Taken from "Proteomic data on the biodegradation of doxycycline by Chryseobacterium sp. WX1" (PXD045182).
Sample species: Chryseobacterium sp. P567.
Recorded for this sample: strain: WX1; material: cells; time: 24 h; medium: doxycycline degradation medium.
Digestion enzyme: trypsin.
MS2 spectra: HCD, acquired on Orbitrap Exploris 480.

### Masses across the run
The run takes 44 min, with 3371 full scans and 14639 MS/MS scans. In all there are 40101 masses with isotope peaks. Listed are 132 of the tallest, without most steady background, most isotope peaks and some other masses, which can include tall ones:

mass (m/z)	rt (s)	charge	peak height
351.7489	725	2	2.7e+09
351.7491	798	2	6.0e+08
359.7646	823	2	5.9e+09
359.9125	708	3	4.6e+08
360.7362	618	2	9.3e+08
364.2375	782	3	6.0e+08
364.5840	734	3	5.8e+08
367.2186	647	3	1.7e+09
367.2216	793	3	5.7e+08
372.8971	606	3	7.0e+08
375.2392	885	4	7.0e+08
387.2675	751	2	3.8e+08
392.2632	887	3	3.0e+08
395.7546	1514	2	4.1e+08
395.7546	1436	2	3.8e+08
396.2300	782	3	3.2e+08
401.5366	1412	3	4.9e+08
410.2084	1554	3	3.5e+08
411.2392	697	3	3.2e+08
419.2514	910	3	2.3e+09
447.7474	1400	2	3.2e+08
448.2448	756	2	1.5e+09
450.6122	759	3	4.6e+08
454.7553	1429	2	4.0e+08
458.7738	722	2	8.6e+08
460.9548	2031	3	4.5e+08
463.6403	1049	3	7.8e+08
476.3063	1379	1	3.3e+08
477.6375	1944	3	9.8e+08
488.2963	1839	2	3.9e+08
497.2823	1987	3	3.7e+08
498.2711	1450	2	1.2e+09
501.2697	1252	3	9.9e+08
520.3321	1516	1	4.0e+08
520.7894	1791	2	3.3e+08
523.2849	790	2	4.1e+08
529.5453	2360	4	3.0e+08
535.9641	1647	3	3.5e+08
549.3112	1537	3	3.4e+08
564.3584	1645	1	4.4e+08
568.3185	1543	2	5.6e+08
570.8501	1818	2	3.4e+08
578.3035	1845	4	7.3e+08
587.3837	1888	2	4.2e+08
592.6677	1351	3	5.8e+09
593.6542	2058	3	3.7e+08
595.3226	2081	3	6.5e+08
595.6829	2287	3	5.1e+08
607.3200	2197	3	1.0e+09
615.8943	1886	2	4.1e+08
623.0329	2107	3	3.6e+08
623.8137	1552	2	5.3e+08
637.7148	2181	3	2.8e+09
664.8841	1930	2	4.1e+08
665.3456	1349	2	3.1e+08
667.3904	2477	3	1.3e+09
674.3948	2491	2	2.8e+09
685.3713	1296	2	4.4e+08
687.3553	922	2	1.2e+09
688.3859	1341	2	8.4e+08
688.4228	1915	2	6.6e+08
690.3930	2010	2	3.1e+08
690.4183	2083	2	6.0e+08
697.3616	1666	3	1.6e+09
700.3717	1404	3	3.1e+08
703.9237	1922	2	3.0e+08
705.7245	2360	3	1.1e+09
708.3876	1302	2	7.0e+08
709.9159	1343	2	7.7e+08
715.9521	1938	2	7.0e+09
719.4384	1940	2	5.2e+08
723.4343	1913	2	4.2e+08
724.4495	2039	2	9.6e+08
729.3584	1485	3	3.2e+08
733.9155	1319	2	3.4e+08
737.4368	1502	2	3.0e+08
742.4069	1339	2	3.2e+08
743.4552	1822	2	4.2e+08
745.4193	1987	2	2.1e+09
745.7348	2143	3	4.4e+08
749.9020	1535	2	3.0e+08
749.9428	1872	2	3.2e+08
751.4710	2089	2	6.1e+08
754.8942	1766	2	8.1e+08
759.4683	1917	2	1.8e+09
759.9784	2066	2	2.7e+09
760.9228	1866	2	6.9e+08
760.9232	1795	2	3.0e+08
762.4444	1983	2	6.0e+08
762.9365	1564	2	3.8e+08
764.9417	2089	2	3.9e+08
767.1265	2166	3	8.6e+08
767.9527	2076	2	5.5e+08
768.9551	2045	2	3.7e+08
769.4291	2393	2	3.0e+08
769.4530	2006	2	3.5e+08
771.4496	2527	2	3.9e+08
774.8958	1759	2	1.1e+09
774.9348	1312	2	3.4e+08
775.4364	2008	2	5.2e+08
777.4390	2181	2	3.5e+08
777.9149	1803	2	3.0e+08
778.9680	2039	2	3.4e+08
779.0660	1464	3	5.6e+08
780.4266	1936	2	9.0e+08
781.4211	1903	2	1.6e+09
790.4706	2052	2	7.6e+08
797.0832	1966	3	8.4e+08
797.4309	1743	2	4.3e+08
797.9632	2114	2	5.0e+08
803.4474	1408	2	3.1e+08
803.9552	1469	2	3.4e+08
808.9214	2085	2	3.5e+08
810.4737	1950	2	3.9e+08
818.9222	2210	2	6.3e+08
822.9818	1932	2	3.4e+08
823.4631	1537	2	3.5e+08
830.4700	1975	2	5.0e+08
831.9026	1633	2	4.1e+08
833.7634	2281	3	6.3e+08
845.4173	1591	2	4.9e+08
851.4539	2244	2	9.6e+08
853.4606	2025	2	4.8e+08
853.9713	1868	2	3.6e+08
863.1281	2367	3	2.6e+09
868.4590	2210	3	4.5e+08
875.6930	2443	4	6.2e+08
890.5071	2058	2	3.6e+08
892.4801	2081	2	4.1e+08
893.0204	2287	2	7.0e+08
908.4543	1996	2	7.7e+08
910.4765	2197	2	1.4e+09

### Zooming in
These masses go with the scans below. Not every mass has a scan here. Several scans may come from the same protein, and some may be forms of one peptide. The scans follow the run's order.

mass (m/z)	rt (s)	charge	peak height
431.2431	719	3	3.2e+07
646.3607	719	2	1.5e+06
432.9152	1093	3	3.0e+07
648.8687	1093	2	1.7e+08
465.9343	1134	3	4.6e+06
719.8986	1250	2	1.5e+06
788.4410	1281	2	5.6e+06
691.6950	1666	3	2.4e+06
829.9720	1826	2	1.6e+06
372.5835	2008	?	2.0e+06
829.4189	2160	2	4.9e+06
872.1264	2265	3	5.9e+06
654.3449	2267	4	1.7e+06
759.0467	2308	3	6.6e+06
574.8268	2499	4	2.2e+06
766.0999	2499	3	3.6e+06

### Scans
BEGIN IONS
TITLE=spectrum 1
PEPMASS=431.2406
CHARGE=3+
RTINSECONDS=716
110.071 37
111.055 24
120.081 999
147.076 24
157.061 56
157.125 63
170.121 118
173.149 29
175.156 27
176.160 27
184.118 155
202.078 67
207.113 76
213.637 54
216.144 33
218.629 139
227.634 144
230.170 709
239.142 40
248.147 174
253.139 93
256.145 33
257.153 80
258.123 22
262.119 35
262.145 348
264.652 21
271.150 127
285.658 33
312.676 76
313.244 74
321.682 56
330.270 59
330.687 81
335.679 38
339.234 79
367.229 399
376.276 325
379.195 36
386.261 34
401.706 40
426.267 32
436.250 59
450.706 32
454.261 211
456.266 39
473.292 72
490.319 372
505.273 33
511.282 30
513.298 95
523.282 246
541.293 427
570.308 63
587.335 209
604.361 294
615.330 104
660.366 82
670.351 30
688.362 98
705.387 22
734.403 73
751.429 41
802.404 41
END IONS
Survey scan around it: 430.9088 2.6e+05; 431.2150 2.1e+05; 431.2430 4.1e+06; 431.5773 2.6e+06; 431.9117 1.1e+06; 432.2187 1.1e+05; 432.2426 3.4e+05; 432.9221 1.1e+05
Interpreted peaks: 110.071 -> imm(H); 120.081 -> imm(F); 184.118 -> b1++; 218.629 -> b2-H2O++; 227.634 -> b2++; 230.170 -> tag ion; 262.119 -> internal FN; 262.145 -> b3-H2O++; 271.150 -> b3++; 335.679 -> b4-H2O++; 339.234 -> a1; 367.229 -> b1; 376.276 -> y1; 401.706 -> b5++; 426.267 -> a2; 436.250 -> b2-H2O; 454.261 -> b2; 473.292 -> y2-NH3; 490.319 -> y2; 513.298 -> a3; 523.282 -> b3-H2O; 541.293 -> b3; 587.335 -> y3-NH3; 604.361 -> y3; 660.366 -> a4; 670.351 -> b4-H2O; 688.362 -> b4; 734.403 -> y4-NH3; 751.429 -> y4; 802.404 -> b5
Proposed peptide: [+229.1629]-HSSFNNK[+229.1629] (0.90)

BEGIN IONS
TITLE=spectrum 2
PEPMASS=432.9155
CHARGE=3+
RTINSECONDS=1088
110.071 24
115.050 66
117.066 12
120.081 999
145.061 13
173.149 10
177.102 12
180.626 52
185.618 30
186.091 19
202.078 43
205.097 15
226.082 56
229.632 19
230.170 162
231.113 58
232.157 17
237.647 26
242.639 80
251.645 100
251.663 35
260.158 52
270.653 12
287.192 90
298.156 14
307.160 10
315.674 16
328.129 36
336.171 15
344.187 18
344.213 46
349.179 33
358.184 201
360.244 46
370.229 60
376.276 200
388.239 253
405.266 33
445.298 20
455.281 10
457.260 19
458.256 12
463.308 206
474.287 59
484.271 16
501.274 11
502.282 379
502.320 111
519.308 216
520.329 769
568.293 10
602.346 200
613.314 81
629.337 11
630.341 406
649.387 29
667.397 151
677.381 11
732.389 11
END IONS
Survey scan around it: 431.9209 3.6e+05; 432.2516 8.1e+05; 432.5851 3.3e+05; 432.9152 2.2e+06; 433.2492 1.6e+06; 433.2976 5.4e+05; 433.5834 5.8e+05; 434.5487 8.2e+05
Interpreted peaks: 117.066 -> internal GS-CO; 120.081 -> imm(F); 145.061 -> internal GS; 177.102 -> internal FG-CO; 205.097 -> internal FG; 230.170 -> tag ion; 232.157 -> y2++; 251.663 -> y3-H2O++; 287.192 -> b1; 360.244 -> a2; 370.229 -> b2-H2O; 376.276 -> y1; 388.239 -> b2; 445.298 -> y2-H2O; 463.308 -> y2; 474.287 -> a3; 484.271 -> b3-H2O; 502.282 -> b3; 502.320 -> y3-H2O; 520.329 -> y3; 602.346 -> a4; 613.314 -> b4-NH3; 630.341 -> b4; 649.387 -> y4-H2O; 667.397 -> y4
Proposed peptide: [+229.1629]-GTNQFGSK[+229.1629] (0.99)

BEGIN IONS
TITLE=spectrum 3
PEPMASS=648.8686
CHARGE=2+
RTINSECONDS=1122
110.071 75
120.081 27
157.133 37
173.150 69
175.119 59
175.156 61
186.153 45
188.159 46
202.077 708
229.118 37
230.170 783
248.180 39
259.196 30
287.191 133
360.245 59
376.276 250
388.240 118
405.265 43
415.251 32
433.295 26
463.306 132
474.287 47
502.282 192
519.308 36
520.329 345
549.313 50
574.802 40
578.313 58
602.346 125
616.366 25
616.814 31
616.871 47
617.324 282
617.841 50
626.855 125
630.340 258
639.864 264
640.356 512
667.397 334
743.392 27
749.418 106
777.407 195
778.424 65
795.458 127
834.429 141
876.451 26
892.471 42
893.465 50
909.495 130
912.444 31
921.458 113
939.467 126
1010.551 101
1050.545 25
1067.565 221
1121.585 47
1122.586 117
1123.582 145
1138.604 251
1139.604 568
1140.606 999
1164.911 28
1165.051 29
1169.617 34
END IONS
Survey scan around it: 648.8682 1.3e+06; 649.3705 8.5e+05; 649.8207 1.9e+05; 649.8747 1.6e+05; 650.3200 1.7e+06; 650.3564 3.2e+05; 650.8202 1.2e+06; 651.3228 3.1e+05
Same neutral mass as scan 2, at another charge. Shared peaks include scan 2's b1, b2, b3, b4, y1, y2, y3 and y4.
Interpreted peaks: 120.081 -> imm(F); 230.170 -> tag ion; 259.196 -> a1; 287.191 -> b1; 360.245 -> a2; 376.276 -> y1; 388.240 -> b2; 463.306 -> y2; 474.287 -> a3; 502.282 -> b3; 520.329 -> y3; 602.346 -> a4; 630.340 -> b4; 639.864 -> prec-H2O++; 640.356 -> prec-NH3++; 667.397 -> y4; 749.418 -> a5; 777.407 -> b5; 778.424 -> y5-NH3; 795.458 -> y5; 834.429 -> b6; 892.471 -> y6-NH3; 893.465 -> a7; 909.495 -> y6; 921.458 -> b7; 1010.551 -> y7
Proposed peptide: [+229.1629]-GTNQFGSK[+229.1629] (0.99)

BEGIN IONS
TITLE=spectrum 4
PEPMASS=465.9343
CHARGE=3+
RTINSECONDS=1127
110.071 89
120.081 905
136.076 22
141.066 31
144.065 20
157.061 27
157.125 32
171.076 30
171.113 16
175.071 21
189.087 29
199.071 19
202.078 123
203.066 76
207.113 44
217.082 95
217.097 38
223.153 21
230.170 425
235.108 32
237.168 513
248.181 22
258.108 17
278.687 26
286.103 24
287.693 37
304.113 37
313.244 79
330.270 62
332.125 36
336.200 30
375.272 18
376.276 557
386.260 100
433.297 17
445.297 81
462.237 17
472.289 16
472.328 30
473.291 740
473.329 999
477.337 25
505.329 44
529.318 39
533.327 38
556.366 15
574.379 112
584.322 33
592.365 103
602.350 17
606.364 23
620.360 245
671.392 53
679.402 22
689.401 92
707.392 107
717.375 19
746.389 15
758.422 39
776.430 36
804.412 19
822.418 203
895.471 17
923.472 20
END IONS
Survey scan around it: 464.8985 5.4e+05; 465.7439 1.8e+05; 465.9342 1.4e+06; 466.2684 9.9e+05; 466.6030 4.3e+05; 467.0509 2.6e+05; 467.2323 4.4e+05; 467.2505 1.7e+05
Interpreted peaks: 120.081 -> imm(F); 175.071 -> internal SD-CO; 189.087 -> internal DT-CO; 199.071 -> internal DT-H2O; 203.066 -> internal SD; 207.113 -> internal FS-CO; 217.082 -> internal DT; 217.097 -> internal FS-H2O; 230.170 -> tag ion; 235.108 -> internal FS; 237.168 -> y2++; 278.687 -> y3-H2O++; 286.103 -> internal SDT-H2O; 287.693 -> y3++; 304.113 -> internal SDT; 336.200 -> y4-H2O++; 376.276 -> y1; 445.297 -> a2; 462.237 -> b6++; 473.291 -> b2; 473.329 -> y2; 556.366 -> y3-H2O; 574.379 -> y3; 592.365 -> a3; 602.350 -> b3-H2O; 620.360 -> b3; 671.392 -> y4-H2O; 679.402 -> a4; 689.401 -> y4; 707.392 -> b4; 758.422 -> y5-H2O; 776.430 -> y5; 804.412 -> b5-H2O; 822.418 -> b5; 895.471 -> a6; 923.472 -> b6
Proposed peptide: DK[+229.1629]FSDTPK[+229.1629] (0.99)

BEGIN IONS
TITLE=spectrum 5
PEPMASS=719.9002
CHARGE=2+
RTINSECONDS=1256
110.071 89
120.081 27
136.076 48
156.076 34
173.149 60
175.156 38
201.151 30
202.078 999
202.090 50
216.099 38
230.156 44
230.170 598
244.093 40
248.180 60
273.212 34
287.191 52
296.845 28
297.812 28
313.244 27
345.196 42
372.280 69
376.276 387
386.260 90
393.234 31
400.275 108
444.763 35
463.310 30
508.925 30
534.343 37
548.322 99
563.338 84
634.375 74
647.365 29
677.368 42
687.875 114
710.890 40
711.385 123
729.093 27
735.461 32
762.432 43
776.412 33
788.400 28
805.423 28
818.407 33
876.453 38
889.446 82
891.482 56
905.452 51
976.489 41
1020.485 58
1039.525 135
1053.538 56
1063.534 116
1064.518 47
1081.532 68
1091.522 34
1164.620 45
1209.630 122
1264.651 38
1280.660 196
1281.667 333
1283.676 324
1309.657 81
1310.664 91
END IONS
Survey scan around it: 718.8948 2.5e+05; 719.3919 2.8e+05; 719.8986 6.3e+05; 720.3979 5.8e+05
Interpreted peaks: 136.076 -> imm(Y); 230.170 -> tag ion; 287.191 -> b1; 372.280 -> a2; 376.276 -> y1; 400.275 -> b2; 548.322 -> y3; 563.338 -> b3; 634.375 -> b4; 677.368 -> y4; 710.890 -> prec-H2O++; 711.385 -> prec-NH3++; 762.432 -> b5; 788.400 -> y5-NH3; 805.423 -> y5; 876.453 -> y6; 891.482 -> b6; 1039.525 -> y7; 1063.534 -> b8
Proposed peptide: [+229.1629]-GIYAQEGDK[+229.1629] (0.65); alternatively [+229.1629]-GLYAQEGDK[+229.1629] (0.30)

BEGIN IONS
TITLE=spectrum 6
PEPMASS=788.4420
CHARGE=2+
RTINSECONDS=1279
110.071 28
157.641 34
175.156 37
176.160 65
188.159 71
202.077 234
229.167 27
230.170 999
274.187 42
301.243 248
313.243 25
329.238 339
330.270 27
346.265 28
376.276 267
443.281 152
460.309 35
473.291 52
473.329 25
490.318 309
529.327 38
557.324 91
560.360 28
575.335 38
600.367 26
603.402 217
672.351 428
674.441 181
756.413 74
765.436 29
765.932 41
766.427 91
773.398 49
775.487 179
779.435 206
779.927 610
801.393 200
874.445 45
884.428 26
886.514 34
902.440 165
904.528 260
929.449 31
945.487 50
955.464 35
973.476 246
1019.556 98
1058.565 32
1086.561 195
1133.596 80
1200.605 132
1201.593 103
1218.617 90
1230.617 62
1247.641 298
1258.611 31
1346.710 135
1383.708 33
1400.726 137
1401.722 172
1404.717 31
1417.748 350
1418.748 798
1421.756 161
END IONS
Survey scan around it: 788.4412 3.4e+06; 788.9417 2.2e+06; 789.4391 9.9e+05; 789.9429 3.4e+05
Interpreted peaks: 230.170 -> tag ion; 301.243 -> a1; 329.238 -> b1; 376.276 -> y1; 443.281 -> b2; 473.291 -> y2-NH3; 490.318 -> y2; 529.327 -> a3; 557.324 -> b3; 603.402 -> y3; 672.351 -> b4; 674.441 -> y4; 773.398 -> a5; 775.487 -> y5; 779.435 -> prec-H2O++; 779.927 -> prec-NH3++; 801.393 -> b5; 874.445 -> a6; 884.428 -> b6-H2O; 886.514 -> y6-H2O; 902.440 -> b6; 904.528 -> y6; 945.487 -> a7; 955.464 -> b7-H2O; 973.476 -> b7; 1019.556 -> y7; 1058.565 -> a8; 1086.561 -> b8; 1133.596 -> y8; 1200.605 -> b9; 1230.617 -> y9-NH3; 1247.641 -> y9
Proposed peptide: [+229.1629]-VNNDETALNK[+229.1629] (0.99)

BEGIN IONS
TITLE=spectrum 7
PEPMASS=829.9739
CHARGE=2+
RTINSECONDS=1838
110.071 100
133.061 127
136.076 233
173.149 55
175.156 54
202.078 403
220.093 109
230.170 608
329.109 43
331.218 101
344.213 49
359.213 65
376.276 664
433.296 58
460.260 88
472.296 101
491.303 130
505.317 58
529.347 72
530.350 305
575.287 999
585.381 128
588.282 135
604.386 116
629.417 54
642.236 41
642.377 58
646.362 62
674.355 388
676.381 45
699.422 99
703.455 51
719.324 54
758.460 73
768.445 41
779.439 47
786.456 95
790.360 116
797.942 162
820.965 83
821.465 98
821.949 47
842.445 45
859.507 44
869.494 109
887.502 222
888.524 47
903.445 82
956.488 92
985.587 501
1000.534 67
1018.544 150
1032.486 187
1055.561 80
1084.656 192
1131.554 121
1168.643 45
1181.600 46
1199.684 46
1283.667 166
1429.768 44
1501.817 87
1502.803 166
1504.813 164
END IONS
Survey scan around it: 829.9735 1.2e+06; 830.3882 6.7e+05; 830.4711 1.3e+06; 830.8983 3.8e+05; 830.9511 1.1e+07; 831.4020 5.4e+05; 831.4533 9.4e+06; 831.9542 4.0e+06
Interpreted peaks: 230.170 -> tag ion; 331.218 -> b1; 376.276 -> y1; 460.260 -> b2; 491.303 -> y2; 575.287 -> b3; 604.386 -> y3; 646.362 -> a4; 674.355 -> b4; 703.455 -> y4; 820.965 -> prec-H2O++; 821.465 -> prec-NH3++; 842.445 -> b6; 956.488 -> b7; 985.587 -> y7; 1055.561 -> b8; 1084.656 -> y8; 1168.643 -> b9; 1199.684 -> y9; 1283.667 -> b10
Proposed peptide: [+229.1629]-TEDVPANVLDK[+229.1629] (0.99)

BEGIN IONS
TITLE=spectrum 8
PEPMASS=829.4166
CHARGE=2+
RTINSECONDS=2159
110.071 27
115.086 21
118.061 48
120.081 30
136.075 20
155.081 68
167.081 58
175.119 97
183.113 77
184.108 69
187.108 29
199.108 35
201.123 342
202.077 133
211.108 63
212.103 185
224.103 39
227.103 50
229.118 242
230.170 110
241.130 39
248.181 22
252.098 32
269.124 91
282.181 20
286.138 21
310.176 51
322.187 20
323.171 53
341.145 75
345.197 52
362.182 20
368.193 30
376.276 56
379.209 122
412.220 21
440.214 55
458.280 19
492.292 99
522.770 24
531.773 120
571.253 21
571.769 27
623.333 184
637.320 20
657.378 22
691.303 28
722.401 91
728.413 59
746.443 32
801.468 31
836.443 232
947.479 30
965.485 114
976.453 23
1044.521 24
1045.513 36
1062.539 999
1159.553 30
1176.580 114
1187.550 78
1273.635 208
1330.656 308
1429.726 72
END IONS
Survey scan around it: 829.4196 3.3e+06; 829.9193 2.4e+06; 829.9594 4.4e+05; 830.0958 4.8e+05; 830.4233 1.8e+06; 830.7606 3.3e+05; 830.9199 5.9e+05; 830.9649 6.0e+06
Interpreted peaks: 120.081 -> imm(F); 155.081 -> internal GP; 175.119 -> y1; 184.108 -> internal PN-CO; 199.108 -> internal PE-CO; 201.123 -> a2; 211.108 -> b2-H2O; 212.103 -> internal PN; 227.103 -> internal PE; 229.118 -> b2; 269.124 -> internal GPN; 310.176 -> b3-H2O; 322.187 -> y2; 341.145 -> internal NPE; 362.182 -> y3-NH3; 368.193 -> internal VGPN; 379.209 -> y3; 440.214 -> internal PENV; 492.292 -> y4; 522.770 -> y9-H2O++; 531.773 -> y9++; 571.253 -> internal PENVM; 623.333 -> y5; 637.320 -> y11++; 722.401 -> y6; 836.443 -> y7; 947.479 -> y8-H2O; 965.485 -> y8; 1044.521 -> y9-H2O; 1045.513 -> y9-NH3; 1062.539 -> y9; 1159.553 -> y10-NH3; 1176.580 -> y10; 1273.635 -> y11; 1330.656 -> y12; 1429.726 -> y13
Proposed peptide: EVVGPNPENVMLGFR (0.90)

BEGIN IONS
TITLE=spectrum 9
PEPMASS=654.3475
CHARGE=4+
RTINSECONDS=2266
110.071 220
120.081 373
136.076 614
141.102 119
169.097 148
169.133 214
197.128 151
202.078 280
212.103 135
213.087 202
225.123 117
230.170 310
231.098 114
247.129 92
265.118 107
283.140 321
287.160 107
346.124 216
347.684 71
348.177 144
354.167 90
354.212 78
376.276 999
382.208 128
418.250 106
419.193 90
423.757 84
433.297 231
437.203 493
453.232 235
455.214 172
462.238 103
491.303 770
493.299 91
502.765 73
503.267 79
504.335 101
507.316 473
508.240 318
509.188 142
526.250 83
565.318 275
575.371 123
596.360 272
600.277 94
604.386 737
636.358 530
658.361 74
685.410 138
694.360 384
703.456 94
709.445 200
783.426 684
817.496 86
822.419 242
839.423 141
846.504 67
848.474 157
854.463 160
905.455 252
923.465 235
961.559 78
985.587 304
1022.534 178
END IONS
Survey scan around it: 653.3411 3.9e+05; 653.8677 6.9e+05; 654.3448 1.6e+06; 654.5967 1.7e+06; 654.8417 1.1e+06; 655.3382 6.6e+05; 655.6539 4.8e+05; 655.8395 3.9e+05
Compared with scan 7, this peptide measures about 955.43 Da heavier. Recurring here: scan 7's y1, y2, y3, y4 and y7.
Interpreted peaks: 120.081 -> imm(F); 136.076 -> imm(Y); 230.170 -> tag ion; 283.140 -> internal PAN; 346.124 -> internal TED; 376.276 -> y1; 382.208 -> internal VPAN; 418.250 -> b2; 491.303 -> y2; 493.299 -> y7++; 509.188 -> internal YTED; 565.318 -> b3; 604.386 -> y3; 694.360 -> b4; 703.456 -> y4; 817.496 -> y5; 822.419 -> b5; 905.455 -> b6-H2O; 923.465 -> b6; 985.587 -> y7; 1022.534 -> b7
Proposed peptide: [+229.1629]-TSFEQTVYTEDVPANVLDK[+229.1629] (0.99)

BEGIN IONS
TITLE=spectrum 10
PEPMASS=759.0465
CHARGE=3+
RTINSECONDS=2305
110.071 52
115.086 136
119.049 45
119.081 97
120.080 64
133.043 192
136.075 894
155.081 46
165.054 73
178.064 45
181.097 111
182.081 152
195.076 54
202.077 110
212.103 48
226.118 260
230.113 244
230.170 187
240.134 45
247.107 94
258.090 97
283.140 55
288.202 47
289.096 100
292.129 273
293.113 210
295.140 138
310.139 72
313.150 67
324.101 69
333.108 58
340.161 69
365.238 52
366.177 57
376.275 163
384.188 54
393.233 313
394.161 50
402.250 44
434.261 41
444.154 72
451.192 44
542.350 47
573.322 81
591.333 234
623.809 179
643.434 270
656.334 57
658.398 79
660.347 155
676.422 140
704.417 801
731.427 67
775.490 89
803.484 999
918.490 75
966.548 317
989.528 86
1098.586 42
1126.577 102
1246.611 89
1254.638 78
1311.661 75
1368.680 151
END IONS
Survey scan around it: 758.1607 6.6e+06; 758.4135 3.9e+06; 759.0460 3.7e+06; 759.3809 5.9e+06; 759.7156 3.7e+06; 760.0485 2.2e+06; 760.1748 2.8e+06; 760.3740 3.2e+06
Interpreted peaks: 133.043 -> imm(C(cam)); 136.075 -> imm(Y); 155.081 -> internal GP; 182.081 -> y1; 212.103 -> internal GGP; 226.118 -> internal PQ; 230.113 -> internal TQ; 230.170 -> tag ion; 283.140 -> internal GPQ; 289.096 -> internal C[+57.0215]Q; 292.129 -> y2-H2O; 293.113 -> y2-NH3; 295.140 -> internal PQS-H2O; 310.139 -> y2; 313.150 -> internal PQS; 324.101 -> internal YC[+57.0215]; 340.161 -> internal QGGP; 365.238 -> a1; 384.188 -> internal PQSA; 393.233 -> b1; 394.161 -> y3-NH3; 573.322 -> b3-H2O; 591.333 -> b3; 676.422 -> a4; 704.417 -> b4; 775.490 -> a5; 803.484 -> b5; 966.548 -> b6; 1098.586 -> a7; 1126.577 -> b7; 1254.638 -> b8; 1311.661 -> b9; 1368.680 -> b10
Proposed peptide: [+229.1629]-YPTLVYC[+57.0215]QGGPQSALTQY (0.99)

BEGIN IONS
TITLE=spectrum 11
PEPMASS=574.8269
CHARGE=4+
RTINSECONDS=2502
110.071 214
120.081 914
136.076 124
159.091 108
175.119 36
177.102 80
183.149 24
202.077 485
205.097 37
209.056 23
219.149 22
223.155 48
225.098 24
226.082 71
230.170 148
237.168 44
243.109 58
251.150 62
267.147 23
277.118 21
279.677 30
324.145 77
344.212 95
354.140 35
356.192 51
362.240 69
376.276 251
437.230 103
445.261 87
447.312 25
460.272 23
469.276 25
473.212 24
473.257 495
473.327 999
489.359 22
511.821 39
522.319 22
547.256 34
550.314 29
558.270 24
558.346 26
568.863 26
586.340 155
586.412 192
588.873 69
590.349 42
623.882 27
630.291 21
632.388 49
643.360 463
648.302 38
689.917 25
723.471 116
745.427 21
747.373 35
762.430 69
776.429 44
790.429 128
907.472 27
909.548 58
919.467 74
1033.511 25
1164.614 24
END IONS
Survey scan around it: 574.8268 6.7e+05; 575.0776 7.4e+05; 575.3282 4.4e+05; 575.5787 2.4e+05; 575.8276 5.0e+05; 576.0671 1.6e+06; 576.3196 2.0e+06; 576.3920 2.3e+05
Interpreted peaks: 110.071 -> imm(H); 120.081 -> imm(F); 159.091 -> imm(W); 177.102 -> internal GF-CO; 205.097 -> internal GF; 223.155 -> internal HL-CO; 230.170 -> tag ion; 237.168 -> y2++; 243.109 -> internal NQ; 251.150 -> internal HL; 277.118 -> internal FE; 324.145 -> internal WH; 344.212 -> b1; 356.192 -> internal NQL; 362.240 -> y4++; 376.276 -> y1; 437.230 -> internal LWH; 445.261 -> a2; 469.276 -> internal NQLL; 473.257 -> b2; 473.327 -> y2; 511.821 -> y6++; 550.314 -> internal LLWH; 558.346 -> a3; 586.340 -> b3; 586.412 -> y3; 623.882 -> y8-NH3++; 632.388 -> y8++; 643.360 -> b4; 723.471 -> y4; 745.427 -> y10-NH3++; 762.430 -> a5; 790.429 -> b5; 909.548 -> y5; 919.467 -> b6; 1033.511 -> b7
Proposed peptide: [+229.1629]-NEIGFENQLLWHLPK[+229.1629] (0.99)

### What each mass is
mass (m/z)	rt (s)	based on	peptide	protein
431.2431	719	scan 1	[+229.1629]-HSSFNNK[+229.1629]	GTP cyclohydrolase 1 type 2 homolog (A0A411DLH3)
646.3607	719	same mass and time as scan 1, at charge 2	[+229.1629]-HSSFNNK[+229.1629]	GTP cyclohydrolase 1 type 2 homolog (A0A411DLH3)
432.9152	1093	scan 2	[+229.1629]-GTNQFGSK[+229.1629]	Insulinase family protein (A0A411DTD9)
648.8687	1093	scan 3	[+229.1629]-GTNQFGSK[+229.1629]	Insulinase family protein (A0A411DTD9)
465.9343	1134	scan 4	DK[+229.1629]FSDTPK[+229.1629]	S9 family peptidase (A0A411DME2)
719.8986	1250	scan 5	[+229.1629]-GIYAQEGDK[+229.1629] (I or L uncertain)	S9 family peptidase (A0A411DME2)
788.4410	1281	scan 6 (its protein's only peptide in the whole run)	[+229.1629]-VNNDETALNK[+229.1629]	Uncharacterized protein (A0A411DPA4) (rests on one peptide)
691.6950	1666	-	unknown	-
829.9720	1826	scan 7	[+229.1629]-TEDVPANVLDK[+229.1629]	Insulinase family protein (A0A411DTD9)
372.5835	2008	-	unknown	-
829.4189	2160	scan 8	EVVGPNPENVMLGFR	Insulinase family protein (A0A411DTD9)
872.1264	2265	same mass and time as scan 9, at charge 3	[+229.1629]-TSFEQTVYTEDVPANVLDK[+229.1629]	Insulinase family protein (A0A411DTD9)
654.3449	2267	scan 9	[+229.1629]-TSFEQTVYTEDVPANVLDK[+229.1629]	Insulinase family protein (A0A411DTD9)
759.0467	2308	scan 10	[+229.1629]-YPTLVYC[+57.0215]QGGPQSALTQY	S9 family peptidase (A0A411DME2)
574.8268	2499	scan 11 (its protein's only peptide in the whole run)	[+229.1629]-NEIGFENQLLWHLPK[+229.1629]	Dihydrofolate reductase (A0AAD1DWM1) (rests on one peptide)
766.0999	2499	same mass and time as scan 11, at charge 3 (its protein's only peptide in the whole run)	[+229.1629]-NEIGFENQLLWHLPK[+229.1629]	Dihydrofolate reductase (A0AAD1DWM1) (rests on one peptide)

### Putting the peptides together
- Scans 2, 3, 7, 8 and 9: 4 peptides of Insulinase family protein (EU348_21315, A0A411DTD9, Chryseobacterium indologenes). These scans cover residues 102-109, 176-194 and 327-341 of its 979 residues.
- Scans 4, 5 and 10: 3 peptides of S9 family peptidase (EU348_10170, A0A411DME2, Chryseobacterium indologenes). These scans cover residues 90-98, 145-152 and 438-455 of its 664 residues.